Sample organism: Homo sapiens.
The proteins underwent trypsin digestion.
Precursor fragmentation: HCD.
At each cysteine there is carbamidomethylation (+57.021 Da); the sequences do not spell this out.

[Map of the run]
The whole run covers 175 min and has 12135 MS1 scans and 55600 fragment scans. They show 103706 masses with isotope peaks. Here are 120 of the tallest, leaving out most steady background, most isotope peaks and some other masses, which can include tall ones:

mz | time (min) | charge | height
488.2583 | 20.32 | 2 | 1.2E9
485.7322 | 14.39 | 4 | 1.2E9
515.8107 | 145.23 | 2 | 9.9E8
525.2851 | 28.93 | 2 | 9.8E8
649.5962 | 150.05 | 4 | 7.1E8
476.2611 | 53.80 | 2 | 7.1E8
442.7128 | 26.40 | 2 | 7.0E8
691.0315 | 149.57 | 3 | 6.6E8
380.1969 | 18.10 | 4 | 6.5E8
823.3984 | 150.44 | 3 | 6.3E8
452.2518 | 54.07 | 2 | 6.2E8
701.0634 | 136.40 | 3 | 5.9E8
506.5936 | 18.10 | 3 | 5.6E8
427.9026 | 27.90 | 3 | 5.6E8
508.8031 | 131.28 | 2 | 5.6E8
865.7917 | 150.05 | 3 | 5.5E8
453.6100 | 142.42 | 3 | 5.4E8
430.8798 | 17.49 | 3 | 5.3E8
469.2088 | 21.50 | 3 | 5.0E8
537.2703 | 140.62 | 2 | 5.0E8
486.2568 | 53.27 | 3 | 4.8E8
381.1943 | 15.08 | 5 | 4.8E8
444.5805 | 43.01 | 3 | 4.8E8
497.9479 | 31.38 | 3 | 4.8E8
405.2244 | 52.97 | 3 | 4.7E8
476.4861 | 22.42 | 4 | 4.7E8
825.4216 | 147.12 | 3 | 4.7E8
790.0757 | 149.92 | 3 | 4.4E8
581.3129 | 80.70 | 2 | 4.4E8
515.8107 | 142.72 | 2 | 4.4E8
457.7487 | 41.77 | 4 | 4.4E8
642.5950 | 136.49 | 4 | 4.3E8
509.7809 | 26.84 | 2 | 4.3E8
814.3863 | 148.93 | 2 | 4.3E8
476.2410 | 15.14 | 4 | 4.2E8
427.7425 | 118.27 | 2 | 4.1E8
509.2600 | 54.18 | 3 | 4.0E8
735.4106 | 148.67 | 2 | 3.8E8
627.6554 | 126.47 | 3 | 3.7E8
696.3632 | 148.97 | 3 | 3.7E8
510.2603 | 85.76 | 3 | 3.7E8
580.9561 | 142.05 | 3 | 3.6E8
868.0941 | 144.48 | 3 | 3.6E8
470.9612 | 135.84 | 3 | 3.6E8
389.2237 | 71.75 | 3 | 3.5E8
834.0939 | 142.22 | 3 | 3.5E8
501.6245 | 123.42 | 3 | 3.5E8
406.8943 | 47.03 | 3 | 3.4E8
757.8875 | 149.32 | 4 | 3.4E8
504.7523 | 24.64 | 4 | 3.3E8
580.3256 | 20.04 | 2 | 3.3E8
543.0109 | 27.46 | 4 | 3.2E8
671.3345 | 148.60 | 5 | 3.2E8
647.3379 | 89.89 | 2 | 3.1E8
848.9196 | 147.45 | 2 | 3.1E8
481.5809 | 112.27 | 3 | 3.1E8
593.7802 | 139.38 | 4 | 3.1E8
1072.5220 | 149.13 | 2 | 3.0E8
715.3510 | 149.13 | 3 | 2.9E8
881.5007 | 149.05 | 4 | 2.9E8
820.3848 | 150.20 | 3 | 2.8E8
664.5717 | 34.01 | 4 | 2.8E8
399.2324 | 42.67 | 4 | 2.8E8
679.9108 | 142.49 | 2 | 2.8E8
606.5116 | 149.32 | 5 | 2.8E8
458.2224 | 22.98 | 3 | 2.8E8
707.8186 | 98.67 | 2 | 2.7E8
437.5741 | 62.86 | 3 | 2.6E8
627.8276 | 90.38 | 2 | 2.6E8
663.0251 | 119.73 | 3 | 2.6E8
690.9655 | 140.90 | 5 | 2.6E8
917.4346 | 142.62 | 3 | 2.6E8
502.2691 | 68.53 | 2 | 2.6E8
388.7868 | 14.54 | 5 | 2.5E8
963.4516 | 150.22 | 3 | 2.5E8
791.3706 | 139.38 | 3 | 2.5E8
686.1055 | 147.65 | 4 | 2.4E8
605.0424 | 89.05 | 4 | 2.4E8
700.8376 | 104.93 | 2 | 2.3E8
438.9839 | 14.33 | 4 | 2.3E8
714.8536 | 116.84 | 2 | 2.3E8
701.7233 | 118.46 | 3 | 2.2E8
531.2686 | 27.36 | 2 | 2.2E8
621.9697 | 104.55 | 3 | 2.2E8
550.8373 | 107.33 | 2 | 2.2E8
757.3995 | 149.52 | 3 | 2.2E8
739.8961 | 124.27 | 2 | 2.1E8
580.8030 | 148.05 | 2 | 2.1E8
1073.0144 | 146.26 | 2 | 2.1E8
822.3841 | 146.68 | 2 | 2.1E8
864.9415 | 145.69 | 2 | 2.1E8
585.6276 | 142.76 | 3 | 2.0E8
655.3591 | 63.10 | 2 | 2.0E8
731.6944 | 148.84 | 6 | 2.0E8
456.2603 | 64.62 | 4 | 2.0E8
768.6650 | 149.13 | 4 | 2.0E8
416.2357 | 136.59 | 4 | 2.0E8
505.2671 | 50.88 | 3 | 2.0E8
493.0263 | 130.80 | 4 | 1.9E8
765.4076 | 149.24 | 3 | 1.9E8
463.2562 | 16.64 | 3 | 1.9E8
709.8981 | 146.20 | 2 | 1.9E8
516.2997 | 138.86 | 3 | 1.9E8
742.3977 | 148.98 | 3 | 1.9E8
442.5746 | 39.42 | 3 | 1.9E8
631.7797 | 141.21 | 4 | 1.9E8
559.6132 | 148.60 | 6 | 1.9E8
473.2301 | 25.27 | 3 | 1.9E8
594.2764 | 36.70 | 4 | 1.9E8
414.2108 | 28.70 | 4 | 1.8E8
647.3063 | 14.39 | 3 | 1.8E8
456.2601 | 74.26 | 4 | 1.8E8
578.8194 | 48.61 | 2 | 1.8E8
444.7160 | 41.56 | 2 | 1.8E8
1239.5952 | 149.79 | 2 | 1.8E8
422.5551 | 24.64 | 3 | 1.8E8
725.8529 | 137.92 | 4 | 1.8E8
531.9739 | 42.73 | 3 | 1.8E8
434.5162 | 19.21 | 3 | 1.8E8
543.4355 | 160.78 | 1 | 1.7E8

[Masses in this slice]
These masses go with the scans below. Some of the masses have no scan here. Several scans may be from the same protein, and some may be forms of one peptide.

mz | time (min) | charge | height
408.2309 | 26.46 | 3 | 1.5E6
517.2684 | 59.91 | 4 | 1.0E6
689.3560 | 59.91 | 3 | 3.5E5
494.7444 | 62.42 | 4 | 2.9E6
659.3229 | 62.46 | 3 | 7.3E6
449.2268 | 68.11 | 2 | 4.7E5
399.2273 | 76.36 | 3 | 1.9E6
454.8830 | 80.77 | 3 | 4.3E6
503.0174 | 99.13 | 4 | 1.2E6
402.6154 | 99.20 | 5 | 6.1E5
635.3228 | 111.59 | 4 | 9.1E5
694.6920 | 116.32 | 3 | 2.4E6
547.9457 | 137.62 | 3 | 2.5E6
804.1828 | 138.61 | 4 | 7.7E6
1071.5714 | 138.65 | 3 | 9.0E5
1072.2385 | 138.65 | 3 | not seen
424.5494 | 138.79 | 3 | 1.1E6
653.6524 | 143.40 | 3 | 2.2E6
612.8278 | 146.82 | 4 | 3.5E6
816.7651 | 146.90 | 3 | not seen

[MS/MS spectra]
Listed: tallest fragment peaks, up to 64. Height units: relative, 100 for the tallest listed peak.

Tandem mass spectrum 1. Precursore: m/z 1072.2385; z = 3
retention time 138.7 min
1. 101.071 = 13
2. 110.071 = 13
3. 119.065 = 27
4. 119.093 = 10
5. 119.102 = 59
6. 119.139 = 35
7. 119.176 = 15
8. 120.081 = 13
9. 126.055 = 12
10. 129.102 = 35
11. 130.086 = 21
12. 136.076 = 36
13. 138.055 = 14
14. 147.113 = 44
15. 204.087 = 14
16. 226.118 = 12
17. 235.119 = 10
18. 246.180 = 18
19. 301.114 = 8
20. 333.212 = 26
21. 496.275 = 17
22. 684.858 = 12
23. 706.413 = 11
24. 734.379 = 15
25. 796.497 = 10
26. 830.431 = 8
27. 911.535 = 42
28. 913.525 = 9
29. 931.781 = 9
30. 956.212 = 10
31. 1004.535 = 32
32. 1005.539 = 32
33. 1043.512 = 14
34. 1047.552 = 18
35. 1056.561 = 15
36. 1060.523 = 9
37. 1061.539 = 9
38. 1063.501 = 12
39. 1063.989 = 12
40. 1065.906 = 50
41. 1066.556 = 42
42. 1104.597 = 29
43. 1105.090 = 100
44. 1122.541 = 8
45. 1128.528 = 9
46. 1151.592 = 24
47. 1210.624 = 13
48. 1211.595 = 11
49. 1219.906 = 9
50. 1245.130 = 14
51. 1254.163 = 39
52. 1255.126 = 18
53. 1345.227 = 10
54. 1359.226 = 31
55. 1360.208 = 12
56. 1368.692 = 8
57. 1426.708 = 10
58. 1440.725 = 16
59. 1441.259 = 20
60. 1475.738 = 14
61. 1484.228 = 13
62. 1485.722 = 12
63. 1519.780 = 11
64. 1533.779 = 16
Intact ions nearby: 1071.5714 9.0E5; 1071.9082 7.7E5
Peak labels: 147.113 [y(1) +K] | 246.180 [y(2) +V] | 333.212 [y(3) +S] | 496.275 [y(4) +Y] | 706.413 [y(6) +PL] | 1004.535 [y(9) +PNS] | 1151.592 [y(20)++] | 796.497 [b(7)] | 911.535 [b(8) +D] | 684.858 [b(12)++] | 1047.552 [b(18)++] | 1105.090 [b(19)++ +D] | 1210.624 [b(21)++ +PN] | 1254.163 [b(22)++ +S] | 1359.226 [b(24)++ +PL] | 1440.725 [b(25)++ +Y] | 1533.779 [b(27)++ +SV] | 129.102 [y(1)-H2O] | 130.086 [y(1)-NH3] | 1245.130 [b(22)-H2O++] | 1475.738 [b(26)-NH3++] | 1065.906 [prec-NH3+++] | 101.071 [immonium Q] | 136.076 [immonium Y] | 1005.539 [y(9) 13C]
Possible peptides:
- LIRSNLVDNTNQVEVLQ(deam)RDPNSPLYSVK selected as M+2	50%
- LIRSNLVDNTN(deam)QVEVLQRDPNSPLYSVK selected as M+2	15%
- LIRSNLVDNTNQVEVLQRDPN(deam)SPLYSVK selected as M+2	10%
- LIRSNLVDN(deam)TNQVEVLQRDPNSPLYSVK selected as M+2	5%
Protein: ATP-dependent RNA helicase DDX19A (DDX19A, Q9NUU7) (or a close relative)

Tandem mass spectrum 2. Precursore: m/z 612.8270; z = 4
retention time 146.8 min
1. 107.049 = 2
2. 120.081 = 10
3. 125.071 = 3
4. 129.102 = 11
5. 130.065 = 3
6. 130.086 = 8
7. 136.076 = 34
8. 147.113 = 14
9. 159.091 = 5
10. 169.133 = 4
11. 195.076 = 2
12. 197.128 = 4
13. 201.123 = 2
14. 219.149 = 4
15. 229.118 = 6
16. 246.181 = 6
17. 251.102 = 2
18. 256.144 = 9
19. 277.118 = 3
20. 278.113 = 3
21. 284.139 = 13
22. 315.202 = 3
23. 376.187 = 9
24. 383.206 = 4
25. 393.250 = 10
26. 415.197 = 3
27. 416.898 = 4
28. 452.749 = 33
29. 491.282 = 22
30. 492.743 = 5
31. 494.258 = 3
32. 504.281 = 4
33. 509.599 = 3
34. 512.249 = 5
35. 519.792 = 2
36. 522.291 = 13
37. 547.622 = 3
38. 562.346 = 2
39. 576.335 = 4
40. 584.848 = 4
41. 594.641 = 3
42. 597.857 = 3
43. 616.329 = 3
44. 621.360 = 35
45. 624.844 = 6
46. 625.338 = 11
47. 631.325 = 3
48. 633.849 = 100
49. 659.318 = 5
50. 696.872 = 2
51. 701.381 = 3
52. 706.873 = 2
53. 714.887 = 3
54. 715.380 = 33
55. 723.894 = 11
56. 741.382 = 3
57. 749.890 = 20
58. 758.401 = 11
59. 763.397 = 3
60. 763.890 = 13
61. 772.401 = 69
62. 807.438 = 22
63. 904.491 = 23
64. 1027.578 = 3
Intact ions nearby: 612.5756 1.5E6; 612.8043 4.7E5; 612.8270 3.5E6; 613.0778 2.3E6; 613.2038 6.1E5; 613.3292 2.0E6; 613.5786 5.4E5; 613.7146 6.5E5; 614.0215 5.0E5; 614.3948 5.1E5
Peak labels: 147.113 [y(1) +K] | 246.181 [y(2) +V] | 393.250 [y(3) +F] | 197.128 [y(3)++] | 522.291 [y(4) +E] | 621.360 [y(5) +V] | 807.438 [y(6) +W] | 904.491 [y(7) +P] | 452.749 [y(7)++] | 491.282 [b(8)++] | 519.792 [b(9)++ +G] | 576.335 [b(10)++ +I] | 633.849 [b(11)++ +D] | 715.380 [b(12)++ +Y] | 772.401 [b(13)++ +N] | 547.622 [b(14)+++ +P] | 129.102 [y(1)-H2O] | 130.086 [y(1)-NH3] | 504.281 [y(4)-H2O] | 624.844 [b(11)-H2O++] | 625.338 [b(11)-NH3++] | 706.873 [b(12)-NH3++] | 763.397 [b(13)-H2O++] | 763.890 [b(13)-NH3++] | 201.123 [int. LD-CO] | 229.118 [int. LD] | 256.144 [int. PW-CO] | 277.118 [int. EF] | 278.113 [int. YN] | 284.139 [int. PW] | 376.187 [int. VEF] | 383.206 [int. PWV] | 415.197 [int. WVE] | 512.249 [int. PWVE] | 659.318 [int. PWVEF] | 120.081 [immonium F] | 136.076 [immonium Y] | 159.091 [immonium W]
Possible peptides:
- QLQARRLDGIDYNPWVEFVK selected as M+1	99%
Protein: Kynurenine--oxoglutarate transaminase 1 (KYAT1, Q16773)

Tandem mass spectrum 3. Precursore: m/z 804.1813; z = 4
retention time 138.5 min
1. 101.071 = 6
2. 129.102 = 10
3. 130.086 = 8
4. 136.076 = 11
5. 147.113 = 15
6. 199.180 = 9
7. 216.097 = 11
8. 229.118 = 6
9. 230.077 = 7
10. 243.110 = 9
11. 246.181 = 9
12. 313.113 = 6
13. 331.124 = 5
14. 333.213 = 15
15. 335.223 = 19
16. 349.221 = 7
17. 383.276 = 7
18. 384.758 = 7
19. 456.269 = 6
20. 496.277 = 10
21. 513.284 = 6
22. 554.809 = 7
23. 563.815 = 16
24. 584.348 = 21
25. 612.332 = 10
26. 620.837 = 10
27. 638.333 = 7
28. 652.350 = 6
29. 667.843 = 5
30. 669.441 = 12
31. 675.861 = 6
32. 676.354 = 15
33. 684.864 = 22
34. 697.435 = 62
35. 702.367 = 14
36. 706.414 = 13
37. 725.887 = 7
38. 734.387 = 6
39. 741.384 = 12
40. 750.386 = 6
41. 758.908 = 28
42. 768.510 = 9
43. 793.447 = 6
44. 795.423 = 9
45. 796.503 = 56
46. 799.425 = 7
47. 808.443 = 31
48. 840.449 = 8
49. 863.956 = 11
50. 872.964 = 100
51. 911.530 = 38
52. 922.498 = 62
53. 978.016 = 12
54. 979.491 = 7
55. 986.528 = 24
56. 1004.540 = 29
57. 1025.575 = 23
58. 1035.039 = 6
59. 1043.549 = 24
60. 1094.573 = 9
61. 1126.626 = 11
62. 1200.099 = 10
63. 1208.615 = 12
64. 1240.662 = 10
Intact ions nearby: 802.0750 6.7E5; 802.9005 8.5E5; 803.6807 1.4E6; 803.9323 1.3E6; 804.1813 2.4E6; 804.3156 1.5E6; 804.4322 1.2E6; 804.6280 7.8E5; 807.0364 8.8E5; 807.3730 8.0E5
Peak labels: 147.113 [y(1) +K] | 246.181 [y(2) +V] | 333.213 [y(3) +S] | 496.277 [y(4) +Y] | 706.414 [y(6) +PL] | 793.447 [y(7) +S] | 1004.540 [y(9) +PN] | 638.333 [y(11)++ +RD] | 702.367 [y(12)++ +Q] | 758.908 [y(13)++ +L] | 808.443 [y(14)++ +V] | 872.964 [y(15)++ +E] | 922.498 [y(16)++ +V] | 986.528 [y(17)++ +Q] | 1043.549 [y(18)++ +N] | 1208.615 [y(21)++ +DNT] | 383.276 [b(3) +LIR] | 584.348 [b(5) +SN] | 697.435 [b(6) +L] | 349.221 [b(6)++] | 796.503 [b(7) +V] | 911.530 [b(8) +D] | 456.269 [b(8)++] | 1025.575 [b(9) +N] | 1126.626 [b(10) +T] | 563.815 [b(10)++] | 1240.662 [b(11) +N] | 620.837 [b(11)++] | 684.864 [b(12)++ +Q] | 129.102 [y(1)-H2O] | 130.086 [y(1)-NH3] | 863.956 [y(15)-H2O++] | 978.016 [y(17)-NH3++] | 1035.039 [y(18)-NH3++] | 1200.099 [y(21)-NH3++] | 554.809 [b(10)-H2O++] | 675.861 [b(12)-H2O++] | 676.354 [b(12)-NH3++] | 725.887 [b(13)-NH3++] | 199.180 [a(2)] | 669.441 [a(6)] | 768.510 [a(7)] | 799.425 [prec-NH3++++] | 216.097 [int. NT] | 229.118 [int. VE] | 230.077 [int. DN] | 243.110 [int. NQ] | 313.113 [int. DNT-H2O] | 331.124 [int. DNT] | 101.071 [immonium Q] | 136.076 [immonium Y]
Possible peptides:
- LIRSNLVDNTNQVEVLQRDPNSPLYSVK selected as M+2	99%
Protein: ATP-dependent RNA helicase DDX19A (DDX19A, Q9NUU7) (or a close relative)

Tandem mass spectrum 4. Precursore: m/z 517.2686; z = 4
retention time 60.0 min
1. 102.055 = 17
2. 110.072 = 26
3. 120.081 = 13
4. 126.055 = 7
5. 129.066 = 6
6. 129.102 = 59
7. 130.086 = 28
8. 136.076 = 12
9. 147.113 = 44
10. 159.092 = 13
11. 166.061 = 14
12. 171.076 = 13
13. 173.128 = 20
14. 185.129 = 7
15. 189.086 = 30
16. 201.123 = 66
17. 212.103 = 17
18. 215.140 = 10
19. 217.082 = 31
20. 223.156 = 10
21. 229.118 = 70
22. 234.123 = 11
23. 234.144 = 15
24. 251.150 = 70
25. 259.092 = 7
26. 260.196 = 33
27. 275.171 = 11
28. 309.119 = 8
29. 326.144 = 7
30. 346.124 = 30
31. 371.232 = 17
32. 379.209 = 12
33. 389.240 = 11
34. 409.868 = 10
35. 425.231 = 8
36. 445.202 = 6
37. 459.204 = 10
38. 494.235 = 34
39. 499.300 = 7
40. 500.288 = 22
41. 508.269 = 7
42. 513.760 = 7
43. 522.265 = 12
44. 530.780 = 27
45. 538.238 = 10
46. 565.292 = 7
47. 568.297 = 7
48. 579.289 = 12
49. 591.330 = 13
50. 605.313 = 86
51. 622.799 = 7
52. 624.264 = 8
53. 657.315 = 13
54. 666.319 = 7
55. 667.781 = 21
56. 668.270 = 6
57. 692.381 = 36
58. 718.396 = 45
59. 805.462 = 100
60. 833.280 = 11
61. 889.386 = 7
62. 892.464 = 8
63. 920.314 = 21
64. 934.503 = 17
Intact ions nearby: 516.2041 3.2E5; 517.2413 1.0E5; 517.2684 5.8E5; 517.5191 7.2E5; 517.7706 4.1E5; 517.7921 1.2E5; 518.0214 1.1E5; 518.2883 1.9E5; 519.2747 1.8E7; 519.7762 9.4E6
Peak labels: 147.113 [y(1) +K] | 260.196 [y(2) +I] | 389.240 [y(3) +E] | 605.313 [y(5) +SE] | 718.396 [y(6) +L] | 892.464 [y(8) +SS] | 666.319 [y(12)++] | 251.150 [b(2) +LH] | 379.209 [b(3) +Q] | 494.235 [b(4) +D] | 425.231 [b(7)++ +LKN] | 530.780 [b(9)++ +PN] | 129.102 [y(1)-H2O] | 130.086 [y(1)-NH3] | 371.232 [y(3)-H2O] | 657.315 [y(12)-H2O++] | 522.265 [b(9)-NH3++] | 579.289 [b(10)-NH3++] | 622.799 [b(11)-NH3++] | 223.156 [a(2)] | 326.144 [int. NPN] | 346.124 [int. SEE] | 459.204 [int. LSEE] | 102.055 [immonium E] | 110.072 [immonium H]
Possible peptides:
- LHQDLKNPNNSSLSEEIK	99%
Protein: Ferry endosomal RAB5 effector complex subunit 3 (FERRY3, Q9NQ89)

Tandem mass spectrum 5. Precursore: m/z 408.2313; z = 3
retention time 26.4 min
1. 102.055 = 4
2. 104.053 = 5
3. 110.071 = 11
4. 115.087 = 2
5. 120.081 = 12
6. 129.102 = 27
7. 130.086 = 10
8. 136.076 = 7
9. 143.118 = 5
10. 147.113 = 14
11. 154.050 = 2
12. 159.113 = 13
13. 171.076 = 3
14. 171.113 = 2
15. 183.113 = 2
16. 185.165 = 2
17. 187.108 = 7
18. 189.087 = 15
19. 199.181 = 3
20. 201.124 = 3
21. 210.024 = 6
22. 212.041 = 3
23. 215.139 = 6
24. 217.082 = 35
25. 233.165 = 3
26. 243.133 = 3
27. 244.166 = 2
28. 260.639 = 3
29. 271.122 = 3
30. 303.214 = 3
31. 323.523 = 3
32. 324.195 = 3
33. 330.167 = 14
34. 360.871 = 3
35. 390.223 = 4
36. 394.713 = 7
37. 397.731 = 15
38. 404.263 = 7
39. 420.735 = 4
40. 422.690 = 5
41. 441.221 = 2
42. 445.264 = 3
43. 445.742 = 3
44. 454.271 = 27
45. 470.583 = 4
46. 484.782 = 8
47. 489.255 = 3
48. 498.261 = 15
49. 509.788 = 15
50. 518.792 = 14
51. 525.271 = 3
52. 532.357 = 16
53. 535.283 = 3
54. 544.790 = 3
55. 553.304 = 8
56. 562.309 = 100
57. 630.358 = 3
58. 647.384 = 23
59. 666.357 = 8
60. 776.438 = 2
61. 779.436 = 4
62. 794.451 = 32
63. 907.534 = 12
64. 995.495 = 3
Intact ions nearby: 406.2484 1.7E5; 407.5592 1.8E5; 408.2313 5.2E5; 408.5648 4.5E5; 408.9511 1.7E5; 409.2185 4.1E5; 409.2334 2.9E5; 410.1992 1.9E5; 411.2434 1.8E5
Peak labels: 147.113 [y(1) +K] | 303.214 [y(2) +R] | 404.263 [y(3) +T] | 532.357 [y(4) +K] | 647.384 [y(5) +D] | 324.195 [y(5)++] | 794.451 [y(6) +F] | 397.731 [y(6)++] | 907.534 [y(7) +L] | 454.271 [y(7)++] | 518.792 [y(8)++ +E] | 562.309 [y(9)++ +S] | 187.108 [b(2) +VS] | 129.102 [y(1)-H2O] | 130.086 [y(1)-NH3] | 630.358 [y(5)-NH3] | 776.438 [y(6)-H2O] | 445.264 [y(7)-H2O++] | 509.788 [y(8)-H2O++] | 553.304 [y(9)-H2O++] | 159.113 [a(2)] | 189.087 [int. SE-CO] | 215.139 [int. EL-CO] | 217.082 [int. SE] | 243.133 [int. EL] | 330.167 [int. SEL] | 102.055 [immonium E] | 120.081 [immonium F]
Possible peptides:
- VSELFDKTRK	99%
Protein: Sorting nexin-6 (SNX6, Q9UNH7)

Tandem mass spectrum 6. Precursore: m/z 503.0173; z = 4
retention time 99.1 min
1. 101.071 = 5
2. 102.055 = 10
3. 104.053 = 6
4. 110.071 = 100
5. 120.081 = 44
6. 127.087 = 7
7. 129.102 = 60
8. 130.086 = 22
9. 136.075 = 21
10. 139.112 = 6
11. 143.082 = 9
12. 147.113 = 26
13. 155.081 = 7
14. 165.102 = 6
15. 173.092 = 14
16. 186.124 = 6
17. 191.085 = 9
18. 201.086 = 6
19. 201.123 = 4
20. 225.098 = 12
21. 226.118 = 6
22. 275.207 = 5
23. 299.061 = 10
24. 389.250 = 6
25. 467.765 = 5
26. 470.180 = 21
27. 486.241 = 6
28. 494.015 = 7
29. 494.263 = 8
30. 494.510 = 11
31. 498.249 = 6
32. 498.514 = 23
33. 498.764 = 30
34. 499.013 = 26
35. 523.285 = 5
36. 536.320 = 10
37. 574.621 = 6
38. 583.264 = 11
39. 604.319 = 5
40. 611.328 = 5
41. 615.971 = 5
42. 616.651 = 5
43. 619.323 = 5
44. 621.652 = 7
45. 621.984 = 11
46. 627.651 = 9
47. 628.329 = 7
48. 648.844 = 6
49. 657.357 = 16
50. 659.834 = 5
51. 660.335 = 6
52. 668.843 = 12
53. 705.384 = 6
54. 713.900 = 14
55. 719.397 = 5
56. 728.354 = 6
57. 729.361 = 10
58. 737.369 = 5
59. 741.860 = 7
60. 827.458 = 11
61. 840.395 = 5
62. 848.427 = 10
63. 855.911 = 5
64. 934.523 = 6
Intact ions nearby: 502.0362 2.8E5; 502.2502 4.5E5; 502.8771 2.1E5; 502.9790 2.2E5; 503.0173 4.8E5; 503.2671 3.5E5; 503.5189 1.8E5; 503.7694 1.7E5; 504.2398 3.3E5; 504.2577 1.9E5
Peak labels: 147.113 [y(1) +K] | 275.207 [y(2) +K] | 389.250 [y(3) +N] | 536.320 [y(4) +F] | 657.357 [y(10)++] | 713.900 [y(11)++ +L] | 827.458 [y(13)++ +NI] | 225.098 [b(2) +HS] | 470.180 [b(4) +MN] | 583.264 [b(5) +I] | 604.319 [b(10)++] | 668.843 [b(11)++ +E] | 737.369 [b(12)++ +H] | 621.652 [b(15)+++ +FNK] | 129.102 [y(1)-H2O] | 130.086 [y(1)-NH3] | 648.844 [y(10)-NH3++] | 705.384 [y(11)-NH3++] | 659.834 [b(11)-H2O++] | 660.335 [b(11)-NH3++] | 498.514 [prec-H2O++++] | 498.764 [prec-NH3++++] | 101.071 [immonium Q] | 102.055 [immonium E] | 104.053 [immonium M] | 110.071 [immonium H] | 120.081 [immonium F] | 499.013 [prec-NH3++++ 13C] | 621.984 [b(15)+++ 13C]
Possible peptides:
- HSMNILNRIQEHFNKK	99%
Protein: ATP-dependent RNA helicase DDX19A (DDX19A, Q9NUU7) (or a close relative)

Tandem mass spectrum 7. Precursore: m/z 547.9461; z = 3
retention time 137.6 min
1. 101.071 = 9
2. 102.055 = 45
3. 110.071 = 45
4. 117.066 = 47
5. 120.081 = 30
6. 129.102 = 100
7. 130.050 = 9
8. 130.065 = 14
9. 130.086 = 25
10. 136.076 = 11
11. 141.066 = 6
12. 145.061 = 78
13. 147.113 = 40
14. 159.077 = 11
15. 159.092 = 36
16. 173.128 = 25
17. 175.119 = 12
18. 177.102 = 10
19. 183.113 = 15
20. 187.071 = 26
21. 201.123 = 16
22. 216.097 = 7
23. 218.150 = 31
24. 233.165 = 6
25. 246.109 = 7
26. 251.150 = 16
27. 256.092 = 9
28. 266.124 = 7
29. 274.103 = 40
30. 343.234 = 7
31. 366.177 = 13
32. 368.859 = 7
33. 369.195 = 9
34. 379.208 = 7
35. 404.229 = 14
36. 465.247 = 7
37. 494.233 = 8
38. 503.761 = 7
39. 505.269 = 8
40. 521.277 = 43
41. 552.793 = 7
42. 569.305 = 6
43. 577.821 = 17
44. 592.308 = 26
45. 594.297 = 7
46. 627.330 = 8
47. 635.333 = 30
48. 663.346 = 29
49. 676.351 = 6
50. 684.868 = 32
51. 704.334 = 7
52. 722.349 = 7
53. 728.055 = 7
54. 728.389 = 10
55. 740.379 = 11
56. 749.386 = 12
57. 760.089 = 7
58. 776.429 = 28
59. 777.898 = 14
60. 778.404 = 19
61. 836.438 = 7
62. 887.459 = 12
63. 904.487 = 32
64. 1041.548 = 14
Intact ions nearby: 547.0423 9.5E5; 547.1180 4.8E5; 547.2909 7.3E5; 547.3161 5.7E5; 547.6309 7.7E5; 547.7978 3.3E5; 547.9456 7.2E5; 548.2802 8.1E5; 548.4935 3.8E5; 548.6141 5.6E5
Peak labels: 147.113 [y(1) +K] | 218.150 [y(2) +A] | 404.229 [y(3) +W] | 592.308 [y(5) +ST] | 663.346 [y(6) +A] | 776.429 [y(7) +L] | 904.487 [y(8) +Q] | 1041.548 [y(9) +H] | 521.277 [y(9)++] | 577.821 [y(10)++ +L] | 635.333 [y(11)++ +D] | 684.868 [y(12)++ +V] | 749.386 [y(13)++ +E] | 777.898 [y(14)++ +G] | 145.061 [b(2) +SG] | 274.103 [b(3) +E] | 129.102 [y(1)-H2O] | 130.086 [y(1)-NH3] | 201.123 [y(2)-NH3] | 887.459 [y(8)-NH3] | 569.305 [y(10)-NH3++] | 676.351 [y(12)-NH3++] | 740.379 [y(13)-H2O++] | 256.092 [b(3)-H2O] | 704.334 [b(13)-NH3++] | 117.066 [a(2)] | 246.109 [a(3)] | 141.066 [int. AS-H2O] | 159.077 [int. AS] | 187.071 [int. GE] | 251.150 [int. LH] | 266.124 [int. HQ] | 366.177 [int. DLH] | 379.208 [int. LHQ] | 465.247 [int. VDLH] | 494.233 [int. DLHQ] | 101.071 [immonium Q] | 102.055 [immonium E] | 110.071 [immonium H] | 159.092 [immonium W] | 778.404 [y(14)++ 13C]
Possible peptides:
- SGEVDLHQLASTWAK	99%
Protein: Ferry endosomal RAB5 effector complex subunit 3 (FERRY3, Q9NQ89)

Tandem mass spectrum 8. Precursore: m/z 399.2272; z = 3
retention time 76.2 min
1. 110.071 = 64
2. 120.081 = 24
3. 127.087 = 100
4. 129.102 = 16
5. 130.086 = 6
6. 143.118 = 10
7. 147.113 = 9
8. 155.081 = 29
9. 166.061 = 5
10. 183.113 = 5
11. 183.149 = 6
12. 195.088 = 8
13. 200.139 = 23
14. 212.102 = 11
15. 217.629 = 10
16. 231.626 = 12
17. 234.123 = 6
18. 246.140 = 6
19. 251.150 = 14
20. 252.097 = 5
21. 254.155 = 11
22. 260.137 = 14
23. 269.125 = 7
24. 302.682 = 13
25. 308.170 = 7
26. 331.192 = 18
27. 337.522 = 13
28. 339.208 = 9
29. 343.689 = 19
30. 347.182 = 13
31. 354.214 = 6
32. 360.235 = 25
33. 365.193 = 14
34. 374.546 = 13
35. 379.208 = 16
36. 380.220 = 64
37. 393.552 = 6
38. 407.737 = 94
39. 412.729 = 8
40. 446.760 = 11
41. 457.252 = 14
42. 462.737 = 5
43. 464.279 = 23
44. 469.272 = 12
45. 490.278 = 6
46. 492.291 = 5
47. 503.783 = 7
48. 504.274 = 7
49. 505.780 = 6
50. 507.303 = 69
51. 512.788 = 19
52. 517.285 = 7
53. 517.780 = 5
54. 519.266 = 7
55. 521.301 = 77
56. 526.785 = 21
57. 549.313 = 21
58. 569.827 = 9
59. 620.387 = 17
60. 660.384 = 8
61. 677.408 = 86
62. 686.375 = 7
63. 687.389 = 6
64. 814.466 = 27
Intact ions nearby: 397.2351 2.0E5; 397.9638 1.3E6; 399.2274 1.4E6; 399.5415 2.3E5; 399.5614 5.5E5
Peak labels: 519.266 [y(4)] | 260.137 [y(4)++] | 507.303 [b(5)] | 254.155 [b(5)++] | 620.387 [b(6) +L] | 677.408 [b(7) +G] | 339.208 [b(7)++] | 457.252 [y(9)-NH3++] | 521.301 [y(10)-NH3++] | 490.278 [b(5)-NH3] | 660.384 [b(7)-NH3] | 393.552 [prec-NH3+++] | 110.071 [immonium H]
Possible peptides:
- HKAGLLGLCAR	60%
Protein: Dehydrogenase/reductase SDR family member 4 (DHRS4, Q9BTZ2), if the peptide is right

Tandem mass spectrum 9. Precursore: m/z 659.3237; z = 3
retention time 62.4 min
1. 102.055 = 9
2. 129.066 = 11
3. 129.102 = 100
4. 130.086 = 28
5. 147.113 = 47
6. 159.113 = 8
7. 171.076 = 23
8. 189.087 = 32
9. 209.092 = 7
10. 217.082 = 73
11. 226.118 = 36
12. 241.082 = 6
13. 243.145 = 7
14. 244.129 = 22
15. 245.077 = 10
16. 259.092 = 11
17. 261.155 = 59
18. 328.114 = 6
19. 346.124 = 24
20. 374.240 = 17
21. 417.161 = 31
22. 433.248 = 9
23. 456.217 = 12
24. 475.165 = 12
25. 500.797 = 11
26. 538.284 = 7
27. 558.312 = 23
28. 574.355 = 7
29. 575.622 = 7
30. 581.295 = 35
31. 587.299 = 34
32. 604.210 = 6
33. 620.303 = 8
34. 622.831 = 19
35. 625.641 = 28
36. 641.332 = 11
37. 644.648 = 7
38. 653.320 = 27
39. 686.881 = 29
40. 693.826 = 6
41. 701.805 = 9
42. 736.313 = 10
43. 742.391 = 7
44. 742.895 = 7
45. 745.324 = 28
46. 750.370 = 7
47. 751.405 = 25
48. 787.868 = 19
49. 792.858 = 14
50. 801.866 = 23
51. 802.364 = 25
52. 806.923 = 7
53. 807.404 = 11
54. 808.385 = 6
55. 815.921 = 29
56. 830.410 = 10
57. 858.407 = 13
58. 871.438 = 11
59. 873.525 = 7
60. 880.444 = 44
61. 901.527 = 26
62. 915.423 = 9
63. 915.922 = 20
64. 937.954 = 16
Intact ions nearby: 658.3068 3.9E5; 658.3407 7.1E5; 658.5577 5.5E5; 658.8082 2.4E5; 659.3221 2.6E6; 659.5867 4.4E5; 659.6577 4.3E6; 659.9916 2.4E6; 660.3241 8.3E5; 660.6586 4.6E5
Peak labels: 147.113 [y(1) +K] | 261.155 [y(2) +N] | 374.240 [y(3) +L] | 574.355 [y(5) +SL] | 500.797 [y(9)++] | 558.312 [y(10)++ +D] | 622.831 [y(11)++ +E] | 686.881 [y(12)++ +K] | 751.405 [y(13)++ +E] | 815.921 [y(14)++ +E] | 880.444 [y(15)++ +E] | 587.299 [y(15)+++] | 937.954 [y(16)++ +D] | 625.641 [y(16)+++] | 217.082 [b(2) +TD] | 346.124 [b(3) +E] | 475.165 [b(4) +E] | 604.210 [b(5) +E] | 701.805 [b(12)++] | 745.324 [b(13)++ +S] | 801.866 [b(14)++ +L] | 858.407 [b(15)++ +L] | 915.423 [b(16)++ +N] | 129.102 [y(1)-H2O] | 130.086 [y(1)-NH3] | 243.145 [y(2)-H2O] | 244.129 [y(2)-NH3] | 742.391 [y(13)-H2O++] | 806.923 [y(14)-H2O++] | 807.404 [y(14)-NH3++] | 871.438 [y(15)-H2O++] | 328.114 [b(3)-H2O] | 736.313 [b(13)-H2O++] | 792.858 [b(14)-H2O++] | 189.087 [a(2)] | 653.320 [prec-H2O+++] | 241.082 [int. EE-H2O] | 245.077 [int. DE] | 259.092 [int. EE] | 102.055 [immonium E] | 742.895 [y(13)-H2O++ 13C] | 802.364 [b(14)++ 13C] | 915.922 [b(16)++ 13C]
Possible peptides:
- TDEEEKEDRAAQSLLNK	99%
Protein: ATP-dependent RNA helicase DDX19A (DDX19A, Q9NUU7) (or a close relative)

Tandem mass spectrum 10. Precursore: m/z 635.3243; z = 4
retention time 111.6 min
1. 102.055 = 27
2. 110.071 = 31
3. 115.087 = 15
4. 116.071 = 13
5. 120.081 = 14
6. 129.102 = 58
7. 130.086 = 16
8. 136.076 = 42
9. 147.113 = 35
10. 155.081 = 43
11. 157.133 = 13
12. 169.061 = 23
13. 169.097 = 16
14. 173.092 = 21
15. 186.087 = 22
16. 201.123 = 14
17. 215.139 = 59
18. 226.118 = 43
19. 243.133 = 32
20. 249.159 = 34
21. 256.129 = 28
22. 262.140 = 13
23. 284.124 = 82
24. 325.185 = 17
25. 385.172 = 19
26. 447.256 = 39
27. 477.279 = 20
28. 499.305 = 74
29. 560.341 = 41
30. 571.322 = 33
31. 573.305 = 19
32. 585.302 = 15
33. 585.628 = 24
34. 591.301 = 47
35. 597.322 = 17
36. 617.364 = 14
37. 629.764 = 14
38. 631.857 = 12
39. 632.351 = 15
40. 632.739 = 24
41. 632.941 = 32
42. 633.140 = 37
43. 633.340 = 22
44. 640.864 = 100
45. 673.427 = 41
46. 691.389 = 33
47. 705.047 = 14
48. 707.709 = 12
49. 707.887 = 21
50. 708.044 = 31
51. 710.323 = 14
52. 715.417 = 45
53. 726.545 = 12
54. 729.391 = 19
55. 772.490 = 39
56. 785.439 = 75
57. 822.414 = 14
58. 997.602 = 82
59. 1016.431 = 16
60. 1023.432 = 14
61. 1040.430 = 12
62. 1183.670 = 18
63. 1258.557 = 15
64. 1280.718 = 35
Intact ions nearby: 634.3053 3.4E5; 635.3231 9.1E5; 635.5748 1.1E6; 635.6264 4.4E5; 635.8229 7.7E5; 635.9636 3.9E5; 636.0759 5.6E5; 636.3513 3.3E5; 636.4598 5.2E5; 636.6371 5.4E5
Peak labels: 147.113 [y(1) +K] | 262.140 [y(2) +D] | 447.256 [y(4) +GK] | 560.341 [y(5) +L] | 673.427 [y(6) +L] | 772.490 [y(7) +V] | 997.602 [y(9) +PQ] | 499.305 [y(9)++] | 1183.670 [y(11) +GE] | 1280.718 [y(12) +P] | 640.864 [y(12)++] | 691.389 [y(13)++ +T] | 243.133 [b(2) +IE] | 710.323 [b(6)] | 1258.557 [b(11)] | 129.102 [y(1)-H2O] | 130.086 [y(1)-NH3] | 631.857 [y(12)-H2O++] | 632.351 [y(12)-NH3++] | 1040.430 [b(9)-H2O] | 215.139 [a(2)] | 155.081 [int. PG] | 201.123 [int. VT] | 226.118 [int. PQ] | 256.129 [int. TPG] | 284.124 [int. PGE] | 325.185 [int. PQV] | 385.172 [int. TPGE] | 102.055 [immonium E] | 110.071 [immonium H]
Possible peptides:
- IEGCHICTSVTPGEPQVLLGKDK	99%
Protein: Kinesin-like protein KIF21B (KIF21B, O75037)

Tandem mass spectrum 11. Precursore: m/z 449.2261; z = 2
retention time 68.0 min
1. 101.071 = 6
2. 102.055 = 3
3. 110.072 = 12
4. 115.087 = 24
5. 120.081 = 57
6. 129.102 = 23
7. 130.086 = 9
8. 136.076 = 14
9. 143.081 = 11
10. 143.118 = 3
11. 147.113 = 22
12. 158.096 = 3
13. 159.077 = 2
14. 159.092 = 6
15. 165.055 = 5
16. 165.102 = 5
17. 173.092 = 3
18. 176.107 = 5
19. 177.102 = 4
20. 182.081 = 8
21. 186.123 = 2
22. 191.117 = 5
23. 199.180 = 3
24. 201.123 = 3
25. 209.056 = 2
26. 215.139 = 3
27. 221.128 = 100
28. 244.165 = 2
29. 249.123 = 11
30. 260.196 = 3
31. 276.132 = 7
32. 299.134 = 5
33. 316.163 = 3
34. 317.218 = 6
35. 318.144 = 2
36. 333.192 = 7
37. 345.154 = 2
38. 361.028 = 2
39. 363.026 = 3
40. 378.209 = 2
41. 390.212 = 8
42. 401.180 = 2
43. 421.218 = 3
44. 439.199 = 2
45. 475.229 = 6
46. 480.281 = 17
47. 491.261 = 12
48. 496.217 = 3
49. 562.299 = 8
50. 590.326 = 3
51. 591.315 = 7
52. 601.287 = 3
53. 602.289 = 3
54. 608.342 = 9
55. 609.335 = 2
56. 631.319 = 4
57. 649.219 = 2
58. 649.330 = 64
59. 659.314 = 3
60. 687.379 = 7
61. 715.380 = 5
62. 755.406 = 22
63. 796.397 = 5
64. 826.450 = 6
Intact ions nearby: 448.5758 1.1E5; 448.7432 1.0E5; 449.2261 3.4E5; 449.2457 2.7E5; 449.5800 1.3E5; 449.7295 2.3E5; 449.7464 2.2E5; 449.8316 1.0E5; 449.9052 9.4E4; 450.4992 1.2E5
Peak labels: 147.113 [y(1) +K] | 333.192 [y(2) +W] | 390.212 [y(3) +G] | 491.261 [y(4) +T] | 562.299 [y(5) +A] | 649.330 [y(6) +S] | 796.397 [y(7) +F] | 249.123 [b(2) +TF] | 129.102 [y(1)-H2O] | 130.086 [y(1)-NH3] | 316.163 [y(2)-NH3] | 631.319 [y(6)-H2O] | 318.144 [b(3)-H2O] | 221.128 [a(2)] | 159.077 [int. SA] | 173.092 [int. AT] | 345.154 [int. TGW] | 120.081 [immonium F] | 159.092 [immonium W]
Possible peptides:
- TFSATGWK	99%
Protein: Kynurenine--oxoglutarate transaminase 1 (KYAT1, Q16773)

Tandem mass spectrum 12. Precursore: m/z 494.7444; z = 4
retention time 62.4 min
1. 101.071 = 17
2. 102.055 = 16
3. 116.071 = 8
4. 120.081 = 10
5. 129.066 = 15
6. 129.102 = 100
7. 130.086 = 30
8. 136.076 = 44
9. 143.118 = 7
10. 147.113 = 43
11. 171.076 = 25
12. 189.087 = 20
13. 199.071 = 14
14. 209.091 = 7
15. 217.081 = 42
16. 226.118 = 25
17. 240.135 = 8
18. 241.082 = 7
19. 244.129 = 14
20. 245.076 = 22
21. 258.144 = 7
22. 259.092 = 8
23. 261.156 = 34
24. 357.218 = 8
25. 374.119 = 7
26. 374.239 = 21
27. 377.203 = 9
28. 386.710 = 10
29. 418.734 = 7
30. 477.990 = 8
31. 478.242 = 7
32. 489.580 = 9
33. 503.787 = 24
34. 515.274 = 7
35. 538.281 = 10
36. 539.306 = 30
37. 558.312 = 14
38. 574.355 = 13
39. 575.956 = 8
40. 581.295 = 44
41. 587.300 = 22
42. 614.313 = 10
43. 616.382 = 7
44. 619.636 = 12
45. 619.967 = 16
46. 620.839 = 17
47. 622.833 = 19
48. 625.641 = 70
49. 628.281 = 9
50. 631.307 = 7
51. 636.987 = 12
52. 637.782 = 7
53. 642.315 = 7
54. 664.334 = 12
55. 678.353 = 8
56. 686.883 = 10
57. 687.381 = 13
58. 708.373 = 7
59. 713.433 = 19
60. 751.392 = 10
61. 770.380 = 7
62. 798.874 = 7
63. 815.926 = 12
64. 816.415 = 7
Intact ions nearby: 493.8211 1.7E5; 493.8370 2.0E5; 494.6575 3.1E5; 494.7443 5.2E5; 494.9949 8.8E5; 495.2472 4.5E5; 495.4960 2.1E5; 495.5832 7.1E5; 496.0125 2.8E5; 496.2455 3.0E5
Same neutral mass as scan 9, at another charge and at about the same time. Shared peaks include that scan's y(3), y(5), y(10)++, y(11)++, y(12)++, y(14)++, y(15)+++ and y(16)+++.
Peak labels: 147.113 [y(1) +K] | 261.156 [y(2) +N] | 374.239 [y(3) +L] | 574.355 [y(5) +SL] | 558.312 [y(10)++] | 622.833 [y(11)++ +E] | 686.883 [y(12)++ +K] | 815.926 [y(14)++ +EE] | 587.300 [y(15)+++ +E] | 625.641 [y(16)+++ +D] | 217.081 [b(2) +TD] | 637.782 [b(11)++] | 129.102 [y(1)-H2O] | 130.086 [y(1)-NH3] | 244.129 [y(2)-NH3] | 199.071 [b(2)-H2O] | 189.087 [a(2)] | 374.119 [int. DEE] | 101.071 [immonium Q] | 102.055 [immonium E] | 687.381 [y(12)++ 13C]
Possible peptides:
- TDEEEKEDRAAQSLLNK	99%
Protein: ATP-dependent RNA helicase DDX19A (DDX19A, Q9NUU7) (or a close relative)

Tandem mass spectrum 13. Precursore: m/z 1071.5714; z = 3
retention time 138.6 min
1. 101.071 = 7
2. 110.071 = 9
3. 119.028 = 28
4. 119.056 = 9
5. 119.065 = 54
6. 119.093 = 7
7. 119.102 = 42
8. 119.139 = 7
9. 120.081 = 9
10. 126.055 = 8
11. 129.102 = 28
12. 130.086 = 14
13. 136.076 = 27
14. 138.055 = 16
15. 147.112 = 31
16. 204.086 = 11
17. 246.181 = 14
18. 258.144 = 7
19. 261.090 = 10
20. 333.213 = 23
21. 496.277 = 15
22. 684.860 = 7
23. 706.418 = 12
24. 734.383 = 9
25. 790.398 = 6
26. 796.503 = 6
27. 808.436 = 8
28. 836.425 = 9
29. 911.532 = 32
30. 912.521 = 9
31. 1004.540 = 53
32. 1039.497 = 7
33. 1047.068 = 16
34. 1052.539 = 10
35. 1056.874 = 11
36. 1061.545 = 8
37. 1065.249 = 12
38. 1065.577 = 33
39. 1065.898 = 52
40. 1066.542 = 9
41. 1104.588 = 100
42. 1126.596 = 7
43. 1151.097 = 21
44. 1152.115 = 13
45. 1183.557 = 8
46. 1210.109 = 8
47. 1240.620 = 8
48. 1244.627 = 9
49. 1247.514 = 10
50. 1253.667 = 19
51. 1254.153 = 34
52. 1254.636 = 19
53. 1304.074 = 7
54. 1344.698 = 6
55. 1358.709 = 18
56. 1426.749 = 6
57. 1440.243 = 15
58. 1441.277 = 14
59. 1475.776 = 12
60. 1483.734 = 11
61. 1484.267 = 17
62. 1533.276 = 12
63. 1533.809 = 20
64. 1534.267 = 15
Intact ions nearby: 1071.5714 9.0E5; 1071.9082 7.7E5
Peak labels: 147.112 [y(1) +K] | 246.181 [y(2) +V] | 333.213 [y(3) +S] | 496.277 [y(4) +Y] | 706.418 [y(6) +PL] | 1004.540 [y(9) +PNS] | 808.436 [y(14)++] | 1151.097 [y(20)++] | 796.503 [b(7)] | 911.532 [b(8) +D] | 684.860 [b(12)++] | 1047.068 [b(18)++] | 1104.588 [b(19)++ +D] | 1253.667 [b(22)++ +PNS] | 1358.709 [b(24)++ +PL] | 1440.243 [b(25)++ +Y] | 1533.276 [b(27)++ +SV] | 129.102 [y(1)-H2O] | 130.086 [y(1)-NH3] | 1484.267 [y(26)-H2O++] | 790.398 [b(14)-NH3++] | 1244.627 [b(22)-H2O++] | 1065.249 [prec-H2O+++] | 1065.577 [prec-NH3+++] | 101.071 [immonium Q] | 136.076 [immonium Y]
Possible peptides:
- LIRSNLVDNTNQVEVLQRDPNSPLYSVK selected as M+1	90%
Protein: ATP-dependent RNA helicase DDX19A (DDX19A, Q9NUU7) (or a close relative)

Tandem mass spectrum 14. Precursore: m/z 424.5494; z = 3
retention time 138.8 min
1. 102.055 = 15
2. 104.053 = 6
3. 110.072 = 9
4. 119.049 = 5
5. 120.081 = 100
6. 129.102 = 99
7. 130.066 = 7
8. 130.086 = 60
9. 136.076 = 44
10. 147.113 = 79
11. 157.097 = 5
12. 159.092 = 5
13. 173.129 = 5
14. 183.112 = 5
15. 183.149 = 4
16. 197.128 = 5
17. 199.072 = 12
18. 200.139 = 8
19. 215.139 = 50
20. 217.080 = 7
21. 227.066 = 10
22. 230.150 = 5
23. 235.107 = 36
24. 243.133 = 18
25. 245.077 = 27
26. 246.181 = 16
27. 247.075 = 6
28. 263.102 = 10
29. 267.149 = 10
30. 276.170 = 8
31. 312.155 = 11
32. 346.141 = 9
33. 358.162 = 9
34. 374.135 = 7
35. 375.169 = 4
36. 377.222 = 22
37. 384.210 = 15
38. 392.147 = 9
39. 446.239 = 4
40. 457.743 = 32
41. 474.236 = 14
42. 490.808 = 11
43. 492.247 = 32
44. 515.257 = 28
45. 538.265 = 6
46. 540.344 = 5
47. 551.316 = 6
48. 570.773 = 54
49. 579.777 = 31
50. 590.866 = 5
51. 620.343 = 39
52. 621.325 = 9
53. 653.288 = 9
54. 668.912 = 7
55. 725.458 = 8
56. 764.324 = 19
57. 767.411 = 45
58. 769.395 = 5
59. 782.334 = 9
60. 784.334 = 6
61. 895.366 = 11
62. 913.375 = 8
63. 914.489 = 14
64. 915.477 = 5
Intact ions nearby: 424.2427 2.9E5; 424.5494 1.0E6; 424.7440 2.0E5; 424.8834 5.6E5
Peak labels: 147.113 [y(1) +K] | 246.181 [y(2) +V] | 377.222 [y(3) +M] | 492.247 [y(4) +N(deam)] | 620.343 [y(5) +K] | 767.411 [y(6) +F] | 384.210 [y(6)++] | 457.743 [y(7)++ +F] | 515.257 [y(8)++ +D] | 579.777 [y(9)++ +E] | 243.133 [b(2) +LE] | 358.162 [b(3) +D] | 129.102 [y(1)-H2O] | 130.086 [y(1)-NH3] | 474.236 [y(4)-H2O] | 570.773 [y(9)-H2O++] | 215.139 [a(2)] | 217.080 [int. ED-CO] | 227.066 [int. ED-H2O] | 235.107 [int. DF-CO] | 245.077 [int. ED] | 247.075 [int. N(deam)M] | 263.102 [int. DF] | 276.170 [int. FK] | 346.141 [int. N(deam)MV] | 374.135 [int. EDF-H2O] | 375.169 [int. KN(deam)M] | 392.147 [int. EDF] | 538.265 [int. DFFK] | 102.055 [immonium E] | 104.053 [immonium M] | 120.081 [immonium F]
Possible peptides:
- LEDFFKN(deam)MVK	99%
Protein: Sorting nexin-6 (SNX6, Q9UNH7)

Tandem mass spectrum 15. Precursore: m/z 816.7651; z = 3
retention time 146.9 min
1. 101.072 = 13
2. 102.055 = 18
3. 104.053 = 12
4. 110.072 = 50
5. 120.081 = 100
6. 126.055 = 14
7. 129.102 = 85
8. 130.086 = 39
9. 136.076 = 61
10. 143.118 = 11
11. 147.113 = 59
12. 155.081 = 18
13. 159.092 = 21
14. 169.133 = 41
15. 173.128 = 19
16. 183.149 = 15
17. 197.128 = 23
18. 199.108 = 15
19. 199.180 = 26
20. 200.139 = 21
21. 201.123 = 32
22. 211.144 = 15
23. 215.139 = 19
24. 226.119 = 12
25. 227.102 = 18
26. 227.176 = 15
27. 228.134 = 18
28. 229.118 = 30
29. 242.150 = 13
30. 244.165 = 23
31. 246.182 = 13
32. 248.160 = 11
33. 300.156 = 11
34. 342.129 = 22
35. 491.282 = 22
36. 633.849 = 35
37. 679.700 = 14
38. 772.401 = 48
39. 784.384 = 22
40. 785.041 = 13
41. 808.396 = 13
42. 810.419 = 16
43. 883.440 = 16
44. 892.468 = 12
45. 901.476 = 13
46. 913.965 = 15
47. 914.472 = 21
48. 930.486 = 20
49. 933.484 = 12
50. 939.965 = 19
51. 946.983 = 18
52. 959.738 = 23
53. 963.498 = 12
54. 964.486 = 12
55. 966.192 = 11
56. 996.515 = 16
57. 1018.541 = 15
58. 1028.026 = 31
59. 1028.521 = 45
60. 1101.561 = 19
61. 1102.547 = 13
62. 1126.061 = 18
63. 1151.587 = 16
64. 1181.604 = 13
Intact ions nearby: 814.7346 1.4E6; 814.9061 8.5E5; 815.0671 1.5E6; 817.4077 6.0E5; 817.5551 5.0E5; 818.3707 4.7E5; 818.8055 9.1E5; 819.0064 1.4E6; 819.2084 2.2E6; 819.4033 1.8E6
Peak labels: 147.113 [y(1) +K] | 246.182 [y(2) +V] | 197.128 [y(3)++ +F] | 1018.541 [y(8)] | 1181.604 [y(9) +Y] | 242.150 [b(2) +QL] | 491.282 [b(8)++] | 633.849 [b(11)++ +GID] | 772.401 [b(13)++ +YN] | 913.965 [b(15)++ +PW] | 963.498 [b(16)++ +V] | 1028.026 [b(17)++ +E] | 1101.561 [b(18)++ +F] | 129.102 [y(1)-H2O] | 130.086 [y(1)-NH3] | 101.072 [a(1)] | 810.419 [prec-H2O+++] | 102.055 [immonium E] | 120.081 [immonium F] | 136.076 [immonium Y] | 159.092 [immonium W] | 914.472 [b(15)++ 13C] | 1028.521 [b(17)++ 13C]
Possible peptides:
- QLQARRLDGIDYNPWVEFVK selected as M+1	99%
Protein: Kynurenine--oxoglutarate transaminase 1 (KYAT1, Q16773)

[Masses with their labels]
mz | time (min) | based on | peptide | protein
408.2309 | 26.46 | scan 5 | VSELFDKTRK | SNX6
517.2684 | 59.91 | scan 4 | LHQDLKNPNNSSLSEEIK | FERRY3
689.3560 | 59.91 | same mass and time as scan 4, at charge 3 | LHQDLKNPNNSSLSEEIK | FERRY3
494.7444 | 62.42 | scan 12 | TDEEEKEDRAAQSLLNK | DDX19A (or a close relative)
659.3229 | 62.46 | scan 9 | TDEEEKEDRAAQSLLNK | DDX19A (or a close relative)
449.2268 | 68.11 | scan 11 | TFSATGWK | KYAT1
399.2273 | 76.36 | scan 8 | HKAGLLGLCAR (uncertain) | DHRS4, if the peptide is right
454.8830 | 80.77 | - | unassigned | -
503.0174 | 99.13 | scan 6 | HSMNILNRIQEHFNKK | DDX19A (or a close relative)
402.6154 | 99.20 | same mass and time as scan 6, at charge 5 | HSMNILNRIQEHFNKK | DDX19A (or a close relative)
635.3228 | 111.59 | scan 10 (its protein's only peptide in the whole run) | IEGCHICTSVTPGEPQVLLGKDK | KIF21B (rests on one peptide)
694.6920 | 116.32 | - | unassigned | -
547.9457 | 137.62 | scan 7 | SGEVDLHQLASTWAK | FERRY3
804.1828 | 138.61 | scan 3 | LIRSNLVDNTNQVEVLQRDPNSPLYSVK selected as M+2 | DDX19A (or a close relative)
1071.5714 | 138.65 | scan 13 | LIRSNLVDNTNQVEVLQRDPNSPLYSVK selected as M+1 | DDX19A (or a close relative)
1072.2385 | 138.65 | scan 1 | LIRSNLVDNTNQVEVLQ(deam)RDPNSPLYSVK selected as M+2 (uncertain) | DDX19A (or a close relative)
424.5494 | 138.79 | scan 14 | LEDFFKN(deam)MVK | SNX6
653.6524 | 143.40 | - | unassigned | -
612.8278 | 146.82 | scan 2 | QLQARRLDGIDYNPWVEFVK selected as M+1 | KYAT1
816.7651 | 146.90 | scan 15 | QLQARRLDGIDYNPWVEFVK selected as M+1 | KYAT1

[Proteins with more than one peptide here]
- Scans 1, 3, 6, 9, 12 and 13: 3 peptides of ATP-dependent RNA helicase DDX19A (DDX19A, Q9NUU7). These scans cover residues 47-91 and 446-461 of its 478 residues. Each could also come from a close relative.
- Scans 2, 11 and 15: 2 peptides of Kynurenine--oxoglutarate transaminase 1 (KYAT1, Q16773). These scans cover residues 4-23 and 248-255 of its 422 residues.
- Scans 4 and 7: 2 peptides of Ferry endosomal RAB5 effector complex subunit 3 (FERRY3, Q9NQ89). These scans cover residues 90-104 and 230-247 of its 552 residues.
- Scans 5 and 14: 2 peptides of Sorting nexin-6 (SNX6, Q9UNH7). These scans cover residues 184-193 and 270-279 of its 406 residues.